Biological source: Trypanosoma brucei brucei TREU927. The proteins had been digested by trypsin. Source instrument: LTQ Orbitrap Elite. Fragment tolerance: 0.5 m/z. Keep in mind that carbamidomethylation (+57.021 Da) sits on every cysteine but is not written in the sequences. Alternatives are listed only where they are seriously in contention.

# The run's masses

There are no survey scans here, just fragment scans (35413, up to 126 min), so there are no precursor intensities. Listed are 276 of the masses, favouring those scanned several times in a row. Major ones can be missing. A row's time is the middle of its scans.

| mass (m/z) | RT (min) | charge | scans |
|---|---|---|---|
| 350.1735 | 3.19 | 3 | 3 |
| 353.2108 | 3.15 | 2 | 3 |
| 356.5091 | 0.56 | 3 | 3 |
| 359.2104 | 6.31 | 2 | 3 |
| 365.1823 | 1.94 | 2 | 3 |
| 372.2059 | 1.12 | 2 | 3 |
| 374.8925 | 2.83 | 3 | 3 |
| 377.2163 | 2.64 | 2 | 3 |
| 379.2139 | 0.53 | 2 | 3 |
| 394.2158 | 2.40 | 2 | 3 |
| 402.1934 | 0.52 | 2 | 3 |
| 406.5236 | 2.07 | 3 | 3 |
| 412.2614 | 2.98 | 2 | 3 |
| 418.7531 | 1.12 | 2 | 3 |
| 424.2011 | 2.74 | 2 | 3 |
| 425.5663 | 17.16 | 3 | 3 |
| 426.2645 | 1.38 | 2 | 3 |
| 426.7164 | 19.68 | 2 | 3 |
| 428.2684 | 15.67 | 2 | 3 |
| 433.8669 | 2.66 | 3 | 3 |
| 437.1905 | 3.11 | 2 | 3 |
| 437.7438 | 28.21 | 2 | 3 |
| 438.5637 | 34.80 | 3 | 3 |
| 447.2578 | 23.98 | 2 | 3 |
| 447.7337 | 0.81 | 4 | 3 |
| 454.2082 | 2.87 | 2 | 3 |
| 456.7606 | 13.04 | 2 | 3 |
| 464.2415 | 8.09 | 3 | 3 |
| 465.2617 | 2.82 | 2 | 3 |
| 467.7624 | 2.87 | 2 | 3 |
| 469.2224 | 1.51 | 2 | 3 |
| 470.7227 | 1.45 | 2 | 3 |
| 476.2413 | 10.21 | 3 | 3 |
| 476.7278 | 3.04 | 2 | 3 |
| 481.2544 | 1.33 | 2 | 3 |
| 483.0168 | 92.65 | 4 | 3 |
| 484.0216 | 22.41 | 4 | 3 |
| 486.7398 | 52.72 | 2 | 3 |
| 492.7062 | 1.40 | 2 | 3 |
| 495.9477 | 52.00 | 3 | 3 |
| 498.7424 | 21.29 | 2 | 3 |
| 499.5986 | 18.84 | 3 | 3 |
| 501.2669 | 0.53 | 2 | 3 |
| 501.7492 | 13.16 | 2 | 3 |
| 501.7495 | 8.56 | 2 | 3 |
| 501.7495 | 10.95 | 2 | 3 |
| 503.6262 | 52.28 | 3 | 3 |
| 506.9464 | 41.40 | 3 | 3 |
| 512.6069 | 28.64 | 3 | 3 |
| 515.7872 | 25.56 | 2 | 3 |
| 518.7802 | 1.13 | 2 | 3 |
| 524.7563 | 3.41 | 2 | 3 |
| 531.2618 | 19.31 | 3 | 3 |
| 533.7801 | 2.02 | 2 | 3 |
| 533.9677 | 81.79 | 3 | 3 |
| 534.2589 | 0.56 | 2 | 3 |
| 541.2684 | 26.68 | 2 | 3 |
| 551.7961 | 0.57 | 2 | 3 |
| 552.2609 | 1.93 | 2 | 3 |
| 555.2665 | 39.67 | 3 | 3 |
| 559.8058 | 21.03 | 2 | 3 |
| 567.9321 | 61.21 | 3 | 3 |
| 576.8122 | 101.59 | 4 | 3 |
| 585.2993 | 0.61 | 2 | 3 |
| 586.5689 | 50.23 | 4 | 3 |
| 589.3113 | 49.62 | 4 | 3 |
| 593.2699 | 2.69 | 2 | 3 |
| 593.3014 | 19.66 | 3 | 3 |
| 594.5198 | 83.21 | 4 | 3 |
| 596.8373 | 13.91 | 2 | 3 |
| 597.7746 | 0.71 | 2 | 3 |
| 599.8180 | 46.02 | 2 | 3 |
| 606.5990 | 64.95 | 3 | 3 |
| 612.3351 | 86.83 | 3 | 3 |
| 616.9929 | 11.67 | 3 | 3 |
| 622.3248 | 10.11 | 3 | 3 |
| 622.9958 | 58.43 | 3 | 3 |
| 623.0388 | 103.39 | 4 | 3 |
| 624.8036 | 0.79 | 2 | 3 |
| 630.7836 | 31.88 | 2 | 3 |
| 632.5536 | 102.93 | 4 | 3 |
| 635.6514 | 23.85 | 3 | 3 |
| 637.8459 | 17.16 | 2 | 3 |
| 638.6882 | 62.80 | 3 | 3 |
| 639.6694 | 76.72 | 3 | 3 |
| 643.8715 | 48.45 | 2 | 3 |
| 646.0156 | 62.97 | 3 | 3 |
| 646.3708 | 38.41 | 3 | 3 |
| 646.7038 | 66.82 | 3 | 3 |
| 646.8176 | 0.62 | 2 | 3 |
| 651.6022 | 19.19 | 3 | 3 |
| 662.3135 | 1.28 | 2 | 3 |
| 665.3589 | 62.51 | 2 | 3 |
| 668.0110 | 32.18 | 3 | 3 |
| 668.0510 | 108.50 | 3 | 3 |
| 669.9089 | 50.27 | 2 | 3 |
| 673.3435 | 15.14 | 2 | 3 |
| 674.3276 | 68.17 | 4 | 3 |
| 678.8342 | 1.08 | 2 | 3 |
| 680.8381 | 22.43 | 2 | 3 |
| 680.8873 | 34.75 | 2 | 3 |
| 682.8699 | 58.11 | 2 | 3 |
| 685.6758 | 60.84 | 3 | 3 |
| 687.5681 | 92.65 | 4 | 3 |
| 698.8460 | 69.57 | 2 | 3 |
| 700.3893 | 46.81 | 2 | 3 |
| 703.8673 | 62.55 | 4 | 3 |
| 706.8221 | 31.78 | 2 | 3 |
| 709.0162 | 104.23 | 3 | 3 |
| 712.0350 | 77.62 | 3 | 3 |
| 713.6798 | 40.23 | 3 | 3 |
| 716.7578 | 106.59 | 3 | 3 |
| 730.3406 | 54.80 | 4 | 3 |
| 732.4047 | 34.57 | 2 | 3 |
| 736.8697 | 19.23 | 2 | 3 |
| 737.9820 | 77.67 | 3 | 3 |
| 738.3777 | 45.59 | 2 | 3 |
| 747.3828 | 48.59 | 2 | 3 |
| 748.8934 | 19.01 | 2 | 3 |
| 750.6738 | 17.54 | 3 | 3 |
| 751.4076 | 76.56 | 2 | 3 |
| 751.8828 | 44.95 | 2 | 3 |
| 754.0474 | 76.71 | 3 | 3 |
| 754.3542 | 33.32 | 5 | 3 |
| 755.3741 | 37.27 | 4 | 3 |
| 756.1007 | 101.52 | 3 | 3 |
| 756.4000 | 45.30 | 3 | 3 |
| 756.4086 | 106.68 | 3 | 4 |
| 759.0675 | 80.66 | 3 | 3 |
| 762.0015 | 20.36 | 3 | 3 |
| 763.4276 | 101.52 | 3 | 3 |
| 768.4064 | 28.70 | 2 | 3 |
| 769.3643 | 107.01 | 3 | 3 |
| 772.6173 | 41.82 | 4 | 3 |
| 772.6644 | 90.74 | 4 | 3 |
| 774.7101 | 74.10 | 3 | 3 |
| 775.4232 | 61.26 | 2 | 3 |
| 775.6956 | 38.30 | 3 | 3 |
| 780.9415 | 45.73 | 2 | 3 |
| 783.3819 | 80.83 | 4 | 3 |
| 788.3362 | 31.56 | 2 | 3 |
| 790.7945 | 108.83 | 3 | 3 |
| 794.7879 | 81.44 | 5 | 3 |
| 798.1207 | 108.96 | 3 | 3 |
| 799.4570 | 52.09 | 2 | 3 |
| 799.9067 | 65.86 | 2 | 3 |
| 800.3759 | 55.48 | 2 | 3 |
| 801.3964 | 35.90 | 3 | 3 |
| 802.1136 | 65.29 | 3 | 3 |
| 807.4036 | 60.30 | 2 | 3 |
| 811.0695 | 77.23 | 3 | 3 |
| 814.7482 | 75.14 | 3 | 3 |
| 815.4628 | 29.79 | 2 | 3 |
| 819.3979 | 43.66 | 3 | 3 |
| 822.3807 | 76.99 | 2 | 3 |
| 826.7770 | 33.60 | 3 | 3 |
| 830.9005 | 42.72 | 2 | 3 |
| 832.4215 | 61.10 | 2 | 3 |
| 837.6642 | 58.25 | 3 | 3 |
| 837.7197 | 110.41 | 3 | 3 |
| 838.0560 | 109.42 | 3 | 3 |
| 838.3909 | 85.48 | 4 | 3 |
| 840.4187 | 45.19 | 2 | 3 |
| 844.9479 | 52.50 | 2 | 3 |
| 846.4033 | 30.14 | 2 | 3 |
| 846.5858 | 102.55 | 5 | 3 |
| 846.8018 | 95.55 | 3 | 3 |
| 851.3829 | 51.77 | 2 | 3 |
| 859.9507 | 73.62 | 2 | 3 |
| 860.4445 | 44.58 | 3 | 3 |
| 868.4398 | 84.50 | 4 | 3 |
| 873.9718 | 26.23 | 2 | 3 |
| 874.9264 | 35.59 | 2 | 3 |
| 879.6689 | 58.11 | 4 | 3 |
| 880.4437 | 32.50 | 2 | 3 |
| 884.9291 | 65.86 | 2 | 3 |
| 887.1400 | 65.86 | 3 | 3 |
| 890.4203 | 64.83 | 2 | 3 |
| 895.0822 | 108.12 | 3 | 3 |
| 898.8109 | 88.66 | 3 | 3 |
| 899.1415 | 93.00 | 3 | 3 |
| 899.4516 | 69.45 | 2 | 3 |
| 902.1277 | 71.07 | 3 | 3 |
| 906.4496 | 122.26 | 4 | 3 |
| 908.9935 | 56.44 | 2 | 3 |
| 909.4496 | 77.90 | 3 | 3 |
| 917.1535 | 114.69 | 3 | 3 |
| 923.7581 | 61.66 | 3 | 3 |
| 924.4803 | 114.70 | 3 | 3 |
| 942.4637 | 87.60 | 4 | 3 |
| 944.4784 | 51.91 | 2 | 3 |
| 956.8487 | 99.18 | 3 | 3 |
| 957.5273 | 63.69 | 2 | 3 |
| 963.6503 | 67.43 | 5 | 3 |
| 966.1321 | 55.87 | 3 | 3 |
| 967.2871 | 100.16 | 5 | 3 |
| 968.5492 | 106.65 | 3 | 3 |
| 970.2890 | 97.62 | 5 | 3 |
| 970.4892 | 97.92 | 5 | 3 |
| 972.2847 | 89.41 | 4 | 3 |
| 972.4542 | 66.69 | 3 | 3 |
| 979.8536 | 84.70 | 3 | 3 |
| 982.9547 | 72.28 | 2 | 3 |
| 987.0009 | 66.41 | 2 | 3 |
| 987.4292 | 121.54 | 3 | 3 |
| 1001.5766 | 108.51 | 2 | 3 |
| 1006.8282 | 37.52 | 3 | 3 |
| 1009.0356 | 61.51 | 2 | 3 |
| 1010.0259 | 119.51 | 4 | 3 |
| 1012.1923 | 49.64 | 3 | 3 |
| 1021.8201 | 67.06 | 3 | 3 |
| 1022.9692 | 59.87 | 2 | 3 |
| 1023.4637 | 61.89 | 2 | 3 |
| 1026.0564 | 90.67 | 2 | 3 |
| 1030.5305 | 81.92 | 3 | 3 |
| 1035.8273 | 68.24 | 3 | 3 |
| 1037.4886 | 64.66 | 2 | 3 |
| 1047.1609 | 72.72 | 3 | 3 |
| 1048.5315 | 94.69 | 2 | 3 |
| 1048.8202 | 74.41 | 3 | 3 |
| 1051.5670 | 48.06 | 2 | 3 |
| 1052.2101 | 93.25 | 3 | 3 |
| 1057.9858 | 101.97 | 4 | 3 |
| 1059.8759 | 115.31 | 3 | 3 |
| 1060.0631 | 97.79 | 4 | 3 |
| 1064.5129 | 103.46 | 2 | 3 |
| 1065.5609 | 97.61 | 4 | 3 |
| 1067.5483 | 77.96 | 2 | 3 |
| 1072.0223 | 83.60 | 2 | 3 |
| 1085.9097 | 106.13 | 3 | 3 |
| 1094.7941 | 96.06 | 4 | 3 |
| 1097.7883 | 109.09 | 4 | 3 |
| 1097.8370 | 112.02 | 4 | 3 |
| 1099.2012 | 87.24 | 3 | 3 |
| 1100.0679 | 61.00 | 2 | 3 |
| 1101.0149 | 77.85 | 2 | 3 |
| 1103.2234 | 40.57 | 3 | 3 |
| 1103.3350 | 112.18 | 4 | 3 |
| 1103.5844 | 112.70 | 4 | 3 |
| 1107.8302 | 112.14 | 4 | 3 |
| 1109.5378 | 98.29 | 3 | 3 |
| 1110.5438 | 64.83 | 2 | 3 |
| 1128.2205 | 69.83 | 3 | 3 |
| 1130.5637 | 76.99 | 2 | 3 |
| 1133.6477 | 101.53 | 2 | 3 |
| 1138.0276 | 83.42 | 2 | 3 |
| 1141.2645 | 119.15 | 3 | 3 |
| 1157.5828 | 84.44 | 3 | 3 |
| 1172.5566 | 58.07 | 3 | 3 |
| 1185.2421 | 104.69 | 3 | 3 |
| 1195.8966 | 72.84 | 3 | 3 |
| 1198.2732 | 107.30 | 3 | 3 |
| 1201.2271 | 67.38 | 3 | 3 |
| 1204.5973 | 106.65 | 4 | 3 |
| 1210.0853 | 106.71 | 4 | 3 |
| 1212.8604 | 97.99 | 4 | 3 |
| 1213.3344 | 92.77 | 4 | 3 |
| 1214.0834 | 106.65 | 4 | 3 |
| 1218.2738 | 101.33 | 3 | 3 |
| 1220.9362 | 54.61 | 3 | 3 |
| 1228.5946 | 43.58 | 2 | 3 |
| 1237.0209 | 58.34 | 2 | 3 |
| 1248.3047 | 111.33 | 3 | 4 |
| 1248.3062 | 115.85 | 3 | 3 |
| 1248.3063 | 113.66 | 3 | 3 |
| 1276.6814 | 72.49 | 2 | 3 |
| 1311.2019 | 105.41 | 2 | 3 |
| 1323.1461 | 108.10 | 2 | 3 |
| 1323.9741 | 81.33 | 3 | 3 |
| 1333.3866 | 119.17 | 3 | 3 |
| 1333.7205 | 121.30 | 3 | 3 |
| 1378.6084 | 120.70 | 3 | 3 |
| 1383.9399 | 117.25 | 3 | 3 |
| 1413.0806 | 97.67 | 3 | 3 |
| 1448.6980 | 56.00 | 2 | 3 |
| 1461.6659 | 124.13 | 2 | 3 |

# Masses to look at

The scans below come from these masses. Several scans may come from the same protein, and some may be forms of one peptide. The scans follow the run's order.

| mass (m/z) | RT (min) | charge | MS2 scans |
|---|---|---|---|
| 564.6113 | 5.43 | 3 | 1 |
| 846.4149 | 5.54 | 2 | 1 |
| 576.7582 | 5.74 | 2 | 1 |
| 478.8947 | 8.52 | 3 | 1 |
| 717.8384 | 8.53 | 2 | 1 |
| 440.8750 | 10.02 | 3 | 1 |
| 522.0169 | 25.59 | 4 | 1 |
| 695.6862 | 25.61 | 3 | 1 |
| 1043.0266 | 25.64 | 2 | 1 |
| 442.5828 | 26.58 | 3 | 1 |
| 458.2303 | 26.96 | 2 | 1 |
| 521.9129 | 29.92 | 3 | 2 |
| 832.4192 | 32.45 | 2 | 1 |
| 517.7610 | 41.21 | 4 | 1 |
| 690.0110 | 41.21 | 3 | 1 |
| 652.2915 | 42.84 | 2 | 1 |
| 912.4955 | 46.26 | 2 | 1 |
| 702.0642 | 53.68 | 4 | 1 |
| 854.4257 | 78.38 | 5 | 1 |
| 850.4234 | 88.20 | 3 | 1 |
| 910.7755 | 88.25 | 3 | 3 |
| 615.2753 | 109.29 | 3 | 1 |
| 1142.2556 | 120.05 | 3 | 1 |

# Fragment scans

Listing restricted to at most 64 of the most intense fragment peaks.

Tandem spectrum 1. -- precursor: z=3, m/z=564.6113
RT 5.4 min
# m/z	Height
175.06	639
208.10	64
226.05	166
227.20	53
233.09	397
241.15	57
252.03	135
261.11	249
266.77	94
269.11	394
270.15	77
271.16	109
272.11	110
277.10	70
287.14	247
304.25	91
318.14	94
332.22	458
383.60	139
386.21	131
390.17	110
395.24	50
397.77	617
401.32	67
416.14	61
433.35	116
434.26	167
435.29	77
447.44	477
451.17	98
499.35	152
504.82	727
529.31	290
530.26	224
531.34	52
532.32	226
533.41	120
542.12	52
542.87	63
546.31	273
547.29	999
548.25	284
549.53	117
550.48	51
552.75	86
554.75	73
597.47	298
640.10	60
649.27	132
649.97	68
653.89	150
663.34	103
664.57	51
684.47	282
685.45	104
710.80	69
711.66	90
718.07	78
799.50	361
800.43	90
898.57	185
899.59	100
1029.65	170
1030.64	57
Call: TRHHMMVDGQINPR
Confidence in the match: very high, 99%
Alternatives: n/a
Protein: Rhodanese domain-containing protein (Tb06.30P15.560, Q586G5)
Annotation:
175.06: y1
266.77: b4 2+
272.11: y2
332.22: b5 2+
386.21: y3
395.24: b3
397.77: b6 2+
433.35: y11 3+
447.44: b7 2+
499.35: y4
504.82: b8 2+
532.32: b4
597.47: b10 2+
649.27: y11 2+
653.89: b11 2+
663.34: b5
684.47: y6
685.45: y6 iso1
710.80: b12 2+
718.07: y12 2+
799.50: y7
800.43: y7 iso1
898.57: y8
899.59: y8 iso1
1029.65: y9
1030.64: y9 iso1

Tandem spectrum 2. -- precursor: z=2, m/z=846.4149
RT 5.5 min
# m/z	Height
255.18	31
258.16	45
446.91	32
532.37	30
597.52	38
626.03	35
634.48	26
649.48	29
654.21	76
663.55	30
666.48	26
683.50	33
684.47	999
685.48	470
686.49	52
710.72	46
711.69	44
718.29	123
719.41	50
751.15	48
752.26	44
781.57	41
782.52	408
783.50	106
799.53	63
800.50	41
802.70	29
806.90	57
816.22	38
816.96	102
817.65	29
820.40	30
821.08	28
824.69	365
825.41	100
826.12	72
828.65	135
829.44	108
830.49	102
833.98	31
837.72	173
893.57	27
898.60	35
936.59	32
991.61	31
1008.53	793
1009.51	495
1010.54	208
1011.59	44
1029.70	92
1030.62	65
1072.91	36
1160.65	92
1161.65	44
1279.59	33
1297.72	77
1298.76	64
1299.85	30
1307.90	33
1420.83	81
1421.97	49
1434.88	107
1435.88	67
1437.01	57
The same neutral mass as scan 1, in a different charge state and at about the same time. The peaks in common include scan 1's b4, b5, y6, y7, y8, y9, y11 2+ and y12 2+.
Call: TRHHMMVDGQINPR
Confidence in the match: very high, 99%
Alternatives: n/a
Protein: Rhodanese domain-containing protein (Tb06.30P15.560, Q586G5)
Annotation:
255.18: y2-NH3
258.16: b2
532.37: b4
649.48: y11 2+
663.55: b5
666.48: y6-H2O
684.47: y6
685.48: y6 iso1
718.29: y12 2+
781.57: y7-H2O
782.52: y7-NH3
783.50: y7-NH3 iso1
799.53: y7
800.50: y7 iso1
837.72: prec-H2O 2+
893.57: b7
898.60: y8
991.61: b8-NH3
1008.53: b8
1009.51: b8 iso1
1029.70: y9
1030.62: y9 iso1
1160.65: y10
1161.65: y10 iso1
1297.72: y11
1298.76: y11 iso1
1420.83: b12
1421.97: b12 iso1
1434.88: y12
1435.88: y12 iso1

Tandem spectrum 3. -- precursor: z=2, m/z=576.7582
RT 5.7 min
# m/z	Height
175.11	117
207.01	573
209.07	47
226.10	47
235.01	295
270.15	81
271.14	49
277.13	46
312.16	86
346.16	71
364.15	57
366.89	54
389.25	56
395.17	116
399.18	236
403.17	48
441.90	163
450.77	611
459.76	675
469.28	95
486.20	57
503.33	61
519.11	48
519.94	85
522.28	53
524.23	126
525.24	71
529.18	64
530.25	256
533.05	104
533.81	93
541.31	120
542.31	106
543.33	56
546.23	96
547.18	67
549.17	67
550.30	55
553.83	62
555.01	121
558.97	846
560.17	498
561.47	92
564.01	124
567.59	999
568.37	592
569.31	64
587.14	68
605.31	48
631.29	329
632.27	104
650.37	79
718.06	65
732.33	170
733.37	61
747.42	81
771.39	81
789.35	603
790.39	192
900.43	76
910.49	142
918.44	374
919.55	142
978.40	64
Call: SFEGTTMSHR
Confidence in the match: very high, 99%
Alternatives: n/a
Protein: Uncharacterized protein (1F7.335, Q586C1)
Annotation:
175.11: y1
207.01: a2
235.01: b2
312.16: y2
346.16: b3-H2O
364.15: b3
366.89: y6 2+
395.17: y7 2+
399.18: y3
403.17: b4-H2O
459.76: y8 2+
522.28: b5
524.23: y9-H2O 2+
530.25: y4
567.59: prec-H2O 2+
605.31: b6-H2O
631.29: y5
632.27: y5 iso1
732.33: y6
733.37: y6 iso1
771.39: y7-H2O
789.35: y7
790.39: y7 iso1
900.43: y8-H2O
918.44: y8
919.55: y8 iso1
978.40: b9

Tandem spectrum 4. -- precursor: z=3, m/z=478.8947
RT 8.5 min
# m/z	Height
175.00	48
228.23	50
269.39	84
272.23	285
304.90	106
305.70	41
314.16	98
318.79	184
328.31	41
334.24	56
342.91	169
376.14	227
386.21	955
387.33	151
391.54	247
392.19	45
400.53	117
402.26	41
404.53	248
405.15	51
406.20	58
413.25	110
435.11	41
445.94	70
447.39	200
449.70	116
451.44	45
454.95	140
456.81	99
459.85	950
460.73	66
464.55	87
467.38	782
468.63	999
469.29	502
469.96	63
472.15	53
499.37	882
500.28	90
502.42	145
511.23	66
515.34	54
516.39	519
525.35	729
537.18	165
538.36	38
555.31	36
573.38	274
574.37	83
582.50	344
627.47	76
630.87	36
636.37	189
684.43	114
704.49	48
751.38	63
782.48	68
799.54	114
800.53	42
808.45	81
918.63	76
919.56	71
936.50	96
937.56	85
Compared with scan 1, this peptide measures about 257.15 Da lighter. The peaks in common include scan 1's y2, y3, y4, y6 and y7. Shifted by that mass, divided by the ion's charge: that scan's b5 to 406.20 (b3 here), b6 2+ to 269.39 (b4 2+ here), b7 2+ to 318.79 (b5 2+ here), b8 2+ to 376.14 (b6 2+ here), b10 2+ to 468.63 (b8 2+ here).
Call: HHMMVDGQINPR
Confidence in the match: very high, 99%
Alternatives: n/a
Protein: Rhodanese domain-containing protein (Tb06.30P15.560, Q586G5)
Annotation:
269.39: b4 2+
272.23: y2
318.79: b5 2+
342.91: y6 2+
376.14: b6 2+
386.21: y3
387.33: y3 iso1
400.53: y7 2+
406.20: b3
449.70: y8 2+
459.85: b8-H2O 2+
468.63: b8 2+
499.37: y4
500.28: y4 iso1
515.34: y9 2+
516.39: b9-H2O 2+
525.35: b9 2+
537.18: b4
538.36: b4 iso1
573.38: b10-H2O 2+
582.50: b10 2+
627.47: y5
630.87: b11 2+
636.37: b5
684.43: y6
751.38: b6
799.54: y7
800.53: y7 iso1
808.45: b7
936.50: b8

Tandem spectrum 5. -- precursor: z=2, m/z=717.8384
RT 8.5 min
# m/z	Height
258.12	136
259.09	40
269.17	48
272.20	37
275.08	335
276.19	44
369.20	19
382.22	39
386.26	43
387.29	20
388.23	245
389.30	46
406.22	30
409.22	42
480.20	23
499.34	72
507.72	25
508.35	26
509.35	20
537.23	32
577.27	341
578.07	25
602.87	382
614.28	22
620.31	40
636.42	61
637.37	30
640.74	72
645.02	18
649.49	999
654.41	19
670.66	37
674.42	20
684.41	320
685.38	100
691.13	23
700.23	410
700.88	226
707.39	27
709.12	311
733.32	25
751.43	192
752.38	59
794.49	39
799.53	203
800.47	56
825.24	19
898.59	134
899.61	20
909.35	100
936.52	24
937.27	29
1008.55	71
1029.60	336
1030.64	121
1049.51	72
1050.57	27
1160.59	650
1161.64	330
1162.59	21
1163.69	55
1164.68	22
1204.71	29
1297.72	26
Same neutral mass as scan 4, at another charge and at about the same time. Recurring here: scan 4's b5, b6, b8, y2, y3, y4, y6 and y7.
Call: HHMMVDGQINPR
Confidence in the match: very high, 99%
Alternatives: n/a
Protein: Rhodanese domain-containing protein (Tb06.30P15.560, Q586G5)
Annotation:
258.12: b2-NH3
272.20: y2
275.08: b2
369.20: y3-NH3
386.26: y3
388.23: b3-H2O
389.30: b3-H2O iso1
406.22: b3
499.34: y4
537.23: b4
636.42: b5
637.37: b5 iso1
649.49: y11 2+
684.41: y6
685.38: y6 iso1
709.12: prec-H2O 2+
733.32: b6-H2O
751.43: b6
752.38: b6 iso1
799.53: y7
800.47: y7 iso1
898.59: y8
899.61: y8 iso1
936.52: b8
1029.60: y9
1030.64: y9 iso1
1049.51: b9
1050.57: b9 iso1
1160.59: y10
1161.64: y10 iso1
1163.69: b10
1164.68: b10 iso1
1297.72: y11

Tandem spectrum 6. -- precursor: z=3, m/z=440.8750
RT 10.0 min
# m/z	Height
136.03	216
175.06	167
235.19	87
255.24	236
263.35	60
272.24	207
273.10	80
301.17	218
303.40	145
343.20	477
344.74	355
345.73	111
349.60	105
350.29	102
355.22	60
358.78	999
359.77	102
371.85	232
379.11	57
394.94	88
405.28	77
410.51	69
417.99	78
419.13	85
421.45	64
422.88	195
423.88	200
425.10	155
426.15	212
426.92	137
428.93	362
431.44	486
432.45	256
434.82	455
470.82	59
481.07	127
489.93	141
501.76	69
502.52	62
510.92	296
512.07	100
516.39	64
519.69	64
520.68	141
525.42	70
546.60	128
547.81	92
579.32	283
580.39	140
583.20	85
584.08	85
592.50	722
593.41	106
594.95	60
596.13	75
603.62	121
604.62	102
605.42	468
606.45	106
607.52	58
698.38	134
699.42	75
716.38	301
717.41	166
Call: HYYDHYVAPR
Confidence in the match: very high, 99%
Alternatives: n/a
Protein: Uncharacterized protein (Tb06.26G9.290, Q587D6)
Annotation:
136.03: imm Y
175.06: y1
255.24: y2-NH3
272.24: y2
301.17: b2
303.40: y5 2+
343.20: y3
358.78: b5 2+
371.85: y6 2+
431.44: b6-H2O 2+
489.93: b7 2+
501.76: y8-H2O 2+
510.92: y8 2+
516.39: b8-H2O 2+
525.42: b8 2+
579.32: b4
580.39: b4 iso1
592.50: y9 2+
605.42: y5
606.45: y5 iso1
716.38: b5
717.41: b5 iso1

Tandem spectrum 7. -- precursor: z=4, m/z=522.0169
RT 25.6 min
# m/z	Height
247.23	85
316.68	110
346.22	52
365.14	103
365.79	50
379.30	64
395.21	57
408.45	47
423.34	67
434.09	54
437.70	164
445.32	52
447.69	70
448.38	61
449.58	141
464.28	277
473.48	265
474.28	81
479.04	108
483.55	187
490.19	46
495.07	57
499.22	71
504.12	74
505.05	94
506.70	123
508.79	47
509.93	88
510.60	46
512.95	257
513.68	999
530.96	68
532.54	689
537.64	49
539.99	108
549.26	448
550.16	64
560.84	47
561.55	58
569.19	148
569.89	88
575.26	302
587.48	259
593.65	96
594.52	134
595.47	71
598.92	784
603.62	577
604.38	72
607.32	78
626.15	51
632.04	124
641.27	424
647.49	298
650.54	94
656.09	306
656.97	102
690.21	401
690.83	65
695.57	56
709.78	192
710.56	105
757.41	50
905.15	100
Call: QYAQFHHLLCHQVYLK
Confidence in the match: very high, 99%
Alternatives: n/a
Protein: Rhodanese domain-containing protein (Tb06.30P15.560, Q586G5)
Annotation:
346.22: b3-NH3
423.34: y3
437.70: y10 3+
483.55: y11 3+
513.68: b8 2+
530.96: y8 2+
532.54: y12 3+
569.89: b9 2+
575.26: y13 3+
587.48: y9 2+
598.92: y14 3+
656.09: y10 2+
757.41: b6-H2O

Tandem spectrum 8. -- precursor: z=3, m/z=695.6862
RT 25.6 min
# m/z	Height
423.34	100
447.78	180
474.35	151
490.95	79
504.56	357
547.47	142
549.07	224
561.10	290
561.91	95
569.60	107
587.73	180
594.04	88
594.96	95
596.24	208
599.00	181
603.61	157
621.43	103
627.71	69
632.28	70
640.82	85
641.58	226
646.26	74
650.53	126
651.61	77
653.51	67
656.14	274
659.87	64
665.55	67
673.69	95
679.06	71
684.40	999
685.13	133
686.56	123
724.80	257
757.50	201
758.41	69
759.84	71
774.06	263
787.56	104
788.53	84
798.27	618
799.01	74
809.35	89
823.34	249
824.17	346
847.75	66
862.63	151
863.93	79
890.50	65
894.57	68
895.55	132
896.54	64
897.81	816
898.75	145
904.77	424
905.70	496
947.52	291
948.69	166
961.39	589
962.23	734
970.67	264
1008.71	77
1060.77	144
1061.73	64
The same neutral mass as scan 7, in a different charge state and at about the same time. Shared peaks include that scan's y3, y9 2+, y10 2+ and y14 3+.
Call: QYAQFHHLLCHQVYLK
Confidence in the match: very high, 99%
Alternatives: n/a
Protein: Rhodanese domain-containing protein (Tb06.30P15.560, Q586G5)
Annotation:
423.34: y3
474.35: y7 2+ or b4-NH3
587.73: y9 2+
599.00: y14 3+
632.28: y5-H2O
650.53: y5
656.14: y10 2+
724.80: y11 2+
787.56: y6
798.27: y12 2+
897.81: y14 2+
947.52: y7
948.69: y7 iso1

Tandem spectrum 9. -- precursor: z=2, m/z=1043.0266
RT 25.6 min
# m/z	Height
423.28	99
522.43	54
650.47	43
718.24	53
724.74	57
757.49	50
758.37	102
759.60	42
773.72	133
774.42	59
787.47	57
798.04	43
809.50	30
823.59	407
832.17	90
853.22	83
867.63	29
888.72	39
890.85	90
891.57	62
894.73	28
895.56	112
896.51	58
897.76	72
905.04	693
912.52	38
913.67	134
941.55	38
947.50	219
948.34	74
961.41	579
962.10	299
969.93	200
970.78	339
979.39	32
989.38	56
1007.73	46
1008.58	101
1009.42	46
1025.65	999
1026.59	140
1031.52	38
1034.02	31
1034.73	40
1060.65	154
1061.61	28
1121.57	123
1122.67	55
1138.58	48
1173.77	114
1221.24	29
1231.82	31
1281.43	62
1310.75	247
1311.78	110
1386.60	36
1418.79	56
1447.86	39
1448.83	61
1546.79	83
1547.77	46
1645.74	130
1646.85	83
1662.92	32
The same neutral mass as scan 8, in a different charge state and at about the same time. Recurring here: scan 8's y3, y5, y6, y7, y12 2+ and y14 2+.
Call: QYAQFHHLLCHQVYLK
Confidence in the match: very high, 99%
Alternatives: n/a
Protein: Rhodanese domain-containing protein (Tb06.30P15.560, Q586G5)
Annotation:
423.28: y3
522.43: y4
650.47: y5
757.49: b6-H2O
758.37: b6-NH3
787.47: y6
798.04: y12 2+
832.17: b13 2+
895.56: b7-NH3
896.51: b7-NH3 iso1
897.76: y14 2+
912.52: b7
913.67: b14 2+
947.50: y7
948.34: y7 iso1
1008.58: b8-NH3
1009.42: b8-NH3 iso1
1025.65: b8
1026.59: b8 iso1
1060.65: y8
1061.61: y8 iso1
1121.57: b9-NH3
1122.67: b9-NH3 iso1
1138.58: b9
1173.77: y9
1310.75: y10
1311.78: y10 iso1
1418.79: b11-NH3
1447.86: y11
1546.79: b12-NH3
1547.77: b12-NH3 iso1
1645.74: b13-NH3
1646.85: b13-NH3 iso1
1662.92: b13

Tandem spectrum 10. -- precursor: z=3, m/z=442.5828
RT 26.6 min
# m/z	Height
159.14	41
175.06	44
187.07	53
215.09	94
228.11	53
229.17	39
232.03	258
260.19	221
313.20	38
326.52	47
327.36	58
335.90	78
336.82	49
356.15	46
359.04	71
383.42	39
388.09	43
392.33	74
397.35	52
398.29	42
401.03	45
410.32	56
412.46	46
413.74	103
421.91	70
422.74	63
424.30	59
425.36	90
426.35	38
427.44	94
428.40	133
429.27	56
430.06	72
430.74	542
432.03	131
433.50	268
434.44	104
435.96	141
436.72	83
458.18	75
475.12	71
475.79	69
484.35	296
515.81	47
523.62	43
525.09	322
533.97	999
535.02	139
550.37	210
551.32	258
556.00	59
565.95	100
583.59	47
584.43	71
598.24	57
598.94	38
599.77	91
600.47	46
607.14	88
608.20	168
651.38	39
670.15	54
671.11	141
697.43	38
Call: MKLGLIFNSFR
Confidence in the match: very low, 25%
Alternatives: n/a
Protein: Glycosyl hydrolase (Tb04.1H19.760, Q584E6), if the peptide is right
Annotation:
175.06: y1
232.03: a2
260.19: b2
533.97: y9 2+

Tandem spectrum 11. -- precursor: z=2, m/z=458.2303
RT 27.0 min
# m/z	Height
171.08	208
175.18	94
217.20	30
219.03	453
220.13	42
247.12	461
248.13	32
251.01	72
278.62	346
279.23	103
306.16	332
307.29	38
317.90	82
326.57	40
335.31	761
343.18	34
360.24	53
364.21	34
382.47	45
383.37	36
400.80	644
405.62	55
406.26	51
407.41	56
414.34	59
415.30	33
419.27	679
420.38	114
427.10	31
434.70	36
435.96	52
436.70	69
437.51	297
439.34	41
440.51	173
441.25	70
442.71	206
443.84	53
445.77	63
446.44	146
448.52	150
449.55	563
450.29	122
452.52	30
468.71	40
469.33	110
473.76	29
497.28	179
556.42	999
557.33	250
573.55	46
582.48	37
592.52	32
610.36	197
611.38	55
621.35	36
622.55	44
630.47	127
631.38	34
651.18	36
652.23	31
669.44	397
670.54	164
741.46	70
Call: DMLHLMR
Confidence in the match: very high, 99%
Alternatives: n/a
Protein: Rhodanese domain-containing protein (Tb06.30P15.560, Q586G5)
Annotation:
175.18: y1
219.03: a2
247.12: b2
278.62: y4 2+
306.16: y2
335.31: y5 2+
360.24: b3
400.80: y6 2+
419.27: y3
420.38: y3 iso1
449.55: prec-H2O 2+
497.28: b4
556.42: y4
557.33: y4 iso1
610.36: b5
611.38: b5 iso1
669.44: y5
670.54: y5 iso1
741.46: b6

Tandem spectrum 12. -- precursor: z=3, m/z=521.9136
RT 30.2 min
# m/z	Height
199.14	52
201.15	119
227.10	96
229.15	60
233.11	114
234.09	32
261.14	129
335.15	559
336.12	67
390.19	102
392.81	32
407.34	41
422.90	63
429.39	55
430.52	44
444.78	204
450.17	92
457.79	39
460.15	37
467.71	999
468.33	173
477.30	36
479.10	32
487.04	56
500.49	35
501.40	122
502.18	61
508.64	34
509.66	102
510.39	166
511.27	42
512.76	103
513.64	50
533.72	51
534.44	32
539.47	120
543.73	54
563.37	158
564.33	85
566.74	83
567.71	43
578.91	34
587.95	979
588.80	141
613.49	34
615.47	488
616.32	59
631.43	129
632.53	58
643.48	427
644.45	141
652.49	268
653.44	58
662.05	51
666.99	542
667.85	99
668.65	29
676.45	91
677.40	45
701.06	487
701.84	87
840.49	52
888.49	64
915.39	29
Call: YPEPYTHIIDCR
Confidence in the match: very high, 99%
Alternatives: n/a
Protein: Rhodanese domain-containing protein (Tb06.30P15.560, Q586G5)
Annotation:
233.11: a2
261.14: b2
335.15: y2
390.19: b3
407.34: y6 2+
444.78: b7 2+
450.17: y3
457.79: y7 2+
467.71: y11 3+
501.40: b8 2+
539.47: y8 2+
563.37: y4
587.95: y9 2+
615.47: b10 2+
643.48: y10-H2O 2+
652.49: y10 2+
676.45: y5
677.40: y5 iso1
701.06: y11 2+
888.49: b7

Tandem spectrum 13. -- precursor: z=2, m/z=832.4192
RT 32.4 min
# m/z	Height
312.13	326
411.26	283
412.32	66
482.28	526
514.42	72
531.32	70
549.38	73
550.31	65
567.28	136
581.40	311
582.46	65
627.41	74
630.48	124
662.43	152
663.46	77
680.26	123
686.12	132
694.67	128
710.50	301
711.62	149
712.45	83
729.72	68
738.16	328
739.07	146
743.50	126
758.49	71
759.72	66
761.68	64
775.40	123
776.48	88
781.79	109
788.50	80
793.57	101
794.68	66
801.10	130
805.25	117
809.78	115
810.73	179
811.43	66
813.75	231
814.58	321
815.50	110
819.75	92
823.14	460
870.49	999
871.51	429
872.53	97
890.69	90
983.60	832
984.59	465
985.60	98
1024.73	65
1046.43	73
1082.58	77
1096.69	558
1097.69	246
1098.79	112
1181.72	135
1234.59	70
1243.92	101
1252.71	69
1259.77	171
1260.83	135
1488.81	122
Call: TSSQYLLCEVAVHR as its M+1 isotope
Confidence in the match: very high, 99%
Alternatives: n/a
Protein: Uncharacterized protein (Tb06.26G9.290, Q587D6)
Annotation:
312.13: y2
411.26: y3
412.32: y3 iso1
482.28: y4
549.38: b5-H2O
567.28: b5
581.40: y5
582.46: y5 iso1
630.48: y10 2+
662.43: b6-H2O
680.26: b6
694.67: y11 2+
710.50: y6
711.62: y6 iso1
738.16: y12 2+
775.40: b7-H2O
781.79: y13 2+
793.57: b7
794.68: b7 iso1
823.14: prec-H2O 2+
870.49: y7
871.51: y7 iso1
983.60: y8
984.59: y8 iso1
1082.58: b9
1096.69: y9
1097.69: y9 iso1
1181.72: b10
1234.59: b11-H2O
1252.71: b11
1259.77: y10
1260.83: y10 iso1
1488.81: b13

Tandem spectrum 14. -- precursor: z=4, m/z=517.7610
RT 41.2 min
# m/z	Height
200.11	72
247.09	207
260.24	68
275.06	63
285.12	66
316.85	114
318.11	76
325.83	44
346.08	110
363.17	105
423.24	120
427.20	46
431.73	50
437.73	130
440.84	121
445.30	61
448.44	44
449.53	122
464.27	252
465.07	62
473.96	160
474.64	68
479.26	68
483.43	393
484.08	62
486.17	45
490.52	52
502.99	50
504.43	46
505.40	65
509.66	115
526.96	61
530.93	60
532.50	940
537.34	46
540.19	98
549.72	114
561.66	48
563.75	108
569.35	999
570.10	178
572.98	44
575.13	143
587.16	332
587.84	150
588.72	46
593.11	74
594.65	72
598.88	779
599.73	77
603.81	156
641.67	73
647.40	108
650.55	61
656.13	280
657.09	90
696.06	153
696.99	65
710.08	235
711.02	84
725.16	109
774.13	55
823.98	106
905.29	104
Compared with scan 8, this peptide measures about 17.02 Da lighter. Recurring here: that scan's y3, y10 2+ and y14 3+.
Call: [Gln->pyro-Glu]-QYAQFHHLLCHQVYLK
Confidence in the match: very high, 99%
Alternatives: n/a
Protein: Rhodanese domain-containing protein (Tb06.30P15.560, Q586G5)
Annotation:
247.09: a2
260.24: y2
275.06: b2
318.11: a3
346.08: b3
423.24: y3
437.73: y10 3+
483.43: y11 3+
530.93: y8 2+
532.50: y12 3+
575.13: y13 3+
587.16: y9 2+
598.88: y14 3+
603.81: b14 3+
656.13: y10 2+
710.08: b11 2+
905.29: b14 2+

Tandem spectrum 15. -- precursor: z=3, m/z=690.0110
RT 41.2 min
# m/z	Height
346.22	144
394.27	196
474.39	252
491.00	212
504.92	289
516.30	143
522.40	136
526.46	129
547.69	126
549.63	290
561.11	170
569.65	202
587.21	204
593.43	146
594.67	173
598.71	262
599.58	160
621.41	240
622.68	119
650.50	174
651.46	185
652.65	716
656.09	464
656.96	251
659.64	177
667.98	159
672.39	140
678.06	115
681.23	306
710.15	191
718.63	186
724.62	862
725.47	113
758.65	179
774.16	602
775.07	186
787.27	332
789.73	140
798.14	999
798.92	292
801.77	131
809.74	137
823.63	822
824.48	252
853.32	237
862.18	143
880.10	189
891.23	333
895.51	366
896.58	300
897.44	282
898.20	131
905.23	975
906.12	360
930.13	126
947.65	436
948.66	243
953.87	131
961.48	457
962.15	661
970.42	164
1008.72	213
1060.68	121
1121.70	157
The same neutral mass as scan 14, in a different charge state and at about the same time. Shared peaks include scan 14's b3, b11 2+, b14 2+ and y10 2+.
Call: [Gln->pyro-Glu]-QYAQFHHLLCHQVYLK
Confidence in the match: very high, 99%
Alternatives: n/a
Protein: Rhodanese domain-containing protein (Tb06.30P15.560, Q586G5)
Annotation:
346.22: b3
474.39: b4 or y7 2+
504.92: b8 2+
522.40: y4
621.41: b5
650.50: y5
656.09: y10 2+
710.15: b11 2+
724.62: y11 2+
774.16: b12 2+
787.27: y6
798.14: y12 2+
823.63: b13 2+
862.18: y13 2+
895.51: b7
905.23: b14 2+
947.65: y7
948.66: y7 iso1
961.48: b15 2+
1008.72: b8
1060.68: y8
1121.70: b9

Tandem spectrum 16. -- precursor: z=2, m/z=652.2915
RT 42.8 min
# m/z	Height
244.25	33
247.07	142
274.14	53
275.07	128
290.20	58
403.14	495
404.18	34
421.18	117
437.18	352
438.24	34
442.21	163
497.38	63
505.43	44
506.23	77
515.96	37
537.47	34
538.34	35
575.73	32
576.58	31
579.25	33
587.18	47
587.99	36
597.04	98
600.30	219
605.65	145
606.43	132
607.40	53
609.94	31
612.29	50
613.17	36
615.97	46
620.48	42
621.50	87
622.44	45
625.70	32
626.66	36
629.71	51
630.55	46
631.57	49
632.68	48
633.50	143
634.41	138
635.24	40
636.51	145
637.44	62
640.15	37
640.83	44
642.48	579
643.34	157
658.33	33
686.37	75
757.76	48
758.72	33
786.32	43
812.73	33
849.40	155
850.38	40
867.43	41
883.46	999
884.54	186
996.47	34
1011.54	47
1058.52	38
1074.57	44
Call: EYQPWYFDR
Confidence in the match: very high, 99%
Alternatives: n/a
Protein: Rhodanese domain-containing protein (Tb06.30P15.560, Q586G5)
Annotation:
275.07: b2-H2O
290.20: y2
403.14: b3-H2O
421.18: b3
437.18: y3
438.24: y3 iso1
442.21: y6 2+
506.23: y7 2+
600.30: y4
686.37: b5-H2O
786.32: y5
849.40: b6-H2O
867.43: b6
883.46: y6
884.54: y6 iso1
996.47: b7-H2O
1011.54: y7

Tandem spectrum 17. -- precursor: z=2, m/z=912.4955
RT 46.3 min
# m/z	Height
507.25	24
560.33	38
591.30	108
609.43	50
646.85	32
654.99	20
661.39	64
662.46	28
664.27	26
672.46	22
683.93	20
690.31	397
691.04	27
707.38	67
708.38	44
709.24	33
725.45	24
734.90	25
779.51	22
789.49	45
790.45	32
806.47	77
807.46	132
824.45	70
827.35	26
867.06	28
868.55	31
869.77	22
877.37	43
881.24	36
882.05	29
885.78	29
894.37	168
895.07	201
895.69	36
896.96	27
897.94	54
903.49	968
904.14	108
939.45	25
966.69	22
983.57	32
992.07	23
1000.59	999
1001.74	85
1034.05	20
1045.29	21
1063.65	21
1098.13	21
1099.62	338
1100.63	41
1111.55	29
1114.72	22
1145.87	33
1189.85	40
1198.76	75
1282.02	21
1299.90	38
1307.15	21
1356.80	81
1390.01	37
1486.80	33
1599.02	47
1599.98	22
Call: QPLEGTVVPLETSALNR
Confidence in the match: very high, 99%
Alternatives: n/a
Protein: Uncharacterized protein (1F7.335, Q586C1)
Annotation:
507.25: b5-H2O
560.33: y5
591.30: y11-H2O 2+ or y11-NH3 2+
609.43: b6-NH3
661.39: y6
662.46: y6 iso1
707.38: b7-H2O
725.45: b7
790.45: y7
806.47: b8-H2O
807.46: b8-NH3
824.45: b8
983.57: y9-NH3
1000.59: y9
1001.74: y9 iso1
1099.62: y10
1100.63: y10 iso1
1198.76: y11
1299.90: y12
1356.80: y13
1599.02: y15
1599.98: y15 iso1

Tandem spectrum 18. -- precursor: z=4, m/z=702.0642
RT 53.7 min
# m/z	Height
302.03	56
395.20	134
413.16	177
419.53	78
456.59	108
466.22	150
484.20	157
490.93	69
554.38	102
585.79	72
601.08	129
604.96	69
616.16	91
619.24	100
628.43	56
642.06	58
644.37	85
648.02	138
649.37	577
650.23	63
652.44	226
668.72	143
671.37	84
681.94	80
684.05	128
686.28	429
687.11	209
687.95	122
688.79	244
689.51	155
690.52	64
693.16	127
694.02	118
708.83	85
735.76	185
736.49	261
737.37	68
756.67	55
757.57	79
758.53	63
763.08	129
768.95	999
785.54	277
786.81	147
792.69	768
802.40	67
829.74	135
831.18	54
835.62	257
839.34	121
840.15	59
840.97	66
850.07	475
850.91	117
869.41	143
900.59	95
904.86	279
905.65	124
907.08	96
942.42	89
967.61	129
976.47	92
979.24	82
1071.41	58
Call: no confident match

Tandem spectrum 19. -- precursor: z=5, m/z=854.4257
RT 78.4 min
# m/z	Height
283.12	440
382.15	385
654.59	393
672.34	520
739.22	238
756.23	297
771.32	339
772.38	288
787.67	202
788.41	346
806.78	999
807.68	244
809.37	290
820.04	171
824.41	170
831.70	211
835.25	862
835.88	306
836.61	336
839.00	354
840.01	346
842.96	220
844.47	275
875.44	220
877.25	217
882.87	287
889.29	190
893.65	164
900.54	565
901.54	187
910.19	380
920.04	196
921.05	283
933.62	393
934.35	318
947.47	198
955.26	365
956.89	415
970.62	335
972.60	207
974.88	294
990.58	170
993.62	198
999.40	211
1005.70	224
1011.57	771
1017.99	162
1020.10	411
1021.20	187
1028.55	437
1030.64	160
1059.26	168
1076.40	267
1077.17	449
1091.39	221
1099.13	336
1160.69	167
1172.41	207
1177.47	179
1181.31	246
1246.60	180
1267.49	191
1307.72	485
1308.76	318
Call: no confident match

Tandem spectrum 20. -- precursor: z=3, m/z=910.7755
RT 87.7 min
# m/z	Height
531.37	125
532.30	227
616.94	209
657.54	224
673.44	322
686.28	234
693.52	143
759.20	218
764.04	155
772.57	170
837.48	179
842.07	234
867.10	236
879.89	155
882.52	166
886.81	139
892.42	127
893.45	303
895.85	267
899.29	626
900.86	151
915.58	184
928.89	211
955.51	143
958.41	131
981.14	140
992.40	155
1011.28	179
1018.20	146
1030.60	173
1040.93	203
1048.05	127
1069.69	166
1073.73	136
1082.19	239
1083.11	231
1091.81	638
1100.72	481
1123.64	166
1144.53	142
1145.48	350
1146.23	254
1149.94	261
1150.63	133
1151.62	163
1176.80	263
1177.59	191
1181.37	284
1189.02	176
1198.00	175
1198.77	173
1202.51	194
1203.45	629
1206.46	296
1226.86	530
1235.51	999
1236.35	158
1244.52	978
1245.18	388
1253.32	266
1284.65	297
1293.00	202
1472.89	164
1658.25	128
Call: unidentified

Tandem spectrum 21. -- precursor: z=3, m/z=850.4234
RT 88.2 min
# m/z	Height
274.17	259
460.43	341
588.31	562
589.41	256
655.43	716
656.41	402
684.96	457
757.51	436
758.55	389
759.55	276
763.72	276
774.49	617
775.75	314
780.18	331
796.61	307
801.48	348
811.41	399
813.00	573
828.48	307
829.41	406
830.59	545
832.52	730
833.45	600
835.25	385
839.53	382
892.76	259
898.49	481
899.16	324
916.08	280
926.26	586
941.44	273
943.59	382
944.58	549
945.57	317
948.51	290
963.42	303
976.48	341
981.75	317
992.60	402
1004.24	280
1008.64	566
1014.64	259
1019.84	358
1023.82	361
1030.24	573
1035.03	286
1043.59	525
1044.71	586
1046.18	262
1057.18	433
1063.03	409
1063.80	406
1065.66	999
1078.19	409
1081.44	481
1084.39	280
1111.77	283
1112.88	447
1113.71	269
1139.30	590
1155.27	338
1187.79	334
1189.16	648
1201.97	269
Call: LQDQAVDAGPSVGVFGSFWQWVR
Confidence in the match: high, 90%
Alternatives: n/a
Protein: Uncharacterized protein (1F7.335, Q586C1)
Annotation:
274.17: y2
460.43: y3
588.31: y4
589.41: y4 iso1
655.43: b6
656.41: b6 iso1
684.96: y11 2+
774.49: y5
898.49: b9
981.75: b19 2+
1008.64: y7
1065.66: y8

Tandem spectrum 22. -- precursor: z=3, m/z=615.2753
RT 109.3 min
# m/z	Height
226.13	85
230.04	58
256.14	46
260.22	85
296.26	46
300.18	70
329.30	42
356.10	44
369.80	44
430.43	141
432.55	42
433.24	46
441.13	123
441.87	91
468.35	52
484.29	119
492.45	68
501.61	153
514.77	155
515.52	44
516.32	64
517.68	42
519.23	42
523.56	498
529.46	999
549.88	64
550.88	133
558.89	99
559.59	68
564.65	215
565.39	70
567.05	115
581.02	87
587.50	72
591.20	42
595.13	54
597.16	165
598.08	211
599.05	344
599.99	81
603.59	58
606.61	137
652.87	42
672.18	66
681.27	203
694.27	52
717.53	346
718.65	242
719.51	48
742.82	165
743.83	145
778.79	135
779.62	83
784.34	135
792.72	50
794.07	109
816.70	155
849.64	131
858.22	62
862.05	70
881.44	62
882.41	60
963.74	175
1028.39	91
Call: not identified

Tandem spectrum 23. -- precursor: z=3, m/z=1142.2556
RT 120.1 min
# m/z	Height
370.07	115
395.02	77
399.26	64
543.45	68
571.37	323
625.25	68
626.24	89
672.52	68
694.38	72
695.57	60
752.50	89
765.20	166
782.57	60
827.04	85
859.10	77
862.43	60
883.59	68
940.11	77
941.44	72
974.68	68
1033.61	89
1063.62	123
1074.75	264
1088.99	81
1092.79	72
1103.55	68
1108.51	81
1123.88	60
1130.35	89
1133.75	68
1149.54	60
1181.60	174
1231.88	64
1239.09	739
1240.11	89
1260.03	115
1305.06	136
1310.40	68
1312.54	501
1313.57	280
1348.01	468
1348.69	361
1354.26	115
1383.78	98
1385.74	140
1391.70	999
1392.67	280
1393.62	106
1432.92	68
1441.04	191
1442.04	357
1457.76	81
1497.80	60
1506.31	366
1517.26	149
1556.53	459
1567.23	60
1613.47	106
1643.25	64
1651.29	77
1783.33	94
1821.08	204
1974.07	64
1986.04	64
Call: no confident match

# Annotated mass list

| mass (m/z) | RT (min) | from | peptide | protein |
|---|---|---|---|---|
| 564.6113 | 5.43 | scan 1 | TRHHMMVDGQINPR | Tb06.30P15.560 |
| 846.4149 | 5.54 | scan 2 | TRHHMMVDGQINPR | Tb06.30P15.560 |
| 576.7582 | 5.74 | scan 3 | SFEGTTMSHR | 1F7.335 |
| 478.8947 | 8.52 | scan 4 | HHMMVDGQINPR | Tb06.30P15.560 |
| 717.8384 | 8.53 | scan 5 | HHMMVDGQINPR | Tb06.30P15.560 |
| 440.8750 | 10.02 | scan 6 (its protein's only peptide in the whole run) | HYYDHYVAPR | Tb06.26G9.290 (rests on one peptide) |
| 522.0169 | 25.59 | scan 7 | QYAQFHHLLCHQVYLK | Tb06.30P15.560 |
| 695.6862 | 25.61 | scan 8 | QYAQFHHLLCHQVYLK | Tb06.30P15.560 |
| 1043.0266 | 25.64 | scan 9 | QYAQFHHLLCHQVYLK | Tb06.30P15.560 |
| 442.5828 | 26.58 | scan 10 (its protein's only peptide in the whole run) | MKLGLIFNSFR (only a guess) | Tb04.1H19.760, if the peptide is right (rests on one peptide) |
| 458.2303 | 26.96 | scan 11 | DMLHLMR | Tb06.30P15.560 |
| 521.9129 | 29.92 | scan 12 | YPEPYTHIIDCR | Tb06.30P15.560 |
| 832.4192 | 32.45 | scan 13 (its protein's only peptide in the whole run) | TSSQYLLCEVAVHR as its M+1 isotope | Tb06.26G9.290 (rests on one peptide) |
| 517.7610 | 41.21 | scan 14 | [Gln->pyro-Glu]-QYAQFHHLLCHQVYLK | Tb06.30P15.560 |
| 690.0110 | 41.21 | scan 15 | [Gln->pyro-Glu]-QYAQFHHLLCHQVYLK | Tb06.30P15.560 |
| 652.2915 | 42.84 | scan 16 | EYQPWYFDR | Tb06.30P15.560 |
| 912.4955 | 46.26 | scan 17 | QPLEGTVVPLETSALNR | 1F7.335 |
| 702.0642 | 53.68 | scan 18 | unlabelled | - |
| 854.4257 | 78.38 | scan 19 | unlabelled | - |
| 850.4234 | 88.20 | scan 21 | LQDQAVDAGPSVGVFGSFWQWVR | 1F7.335 |
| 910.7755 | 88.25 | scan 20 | unlabelled | - |
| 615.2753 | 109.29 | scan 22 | unlabelled | - |
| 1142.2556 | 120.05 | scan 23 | unlabelled | - |

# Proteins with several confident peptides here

- Scans 1, 2, 4, 5, 7, 8, 9, 11, 12, 14, 15 and 16: 6 peptides of Rhodanese domain-containing protein (Tb06.30P15.560, Q586G5). These scans cover residues 14-27, 36-44 and 53-87 of its 247 residues.
- Scans 3, 17 and 21: 3 peptides of Uncharacterized protein (1F7.335, Q586C1). These scans cover residues 184-193, 377-393 and 430-452 of its 523 residues.
- Scans 6 and 13: 2 peptides of Uncharacterized protein (Tb06.26G9.290, Q587D6). These scans cover residues 202-215 and 309-318 of its 323 residues.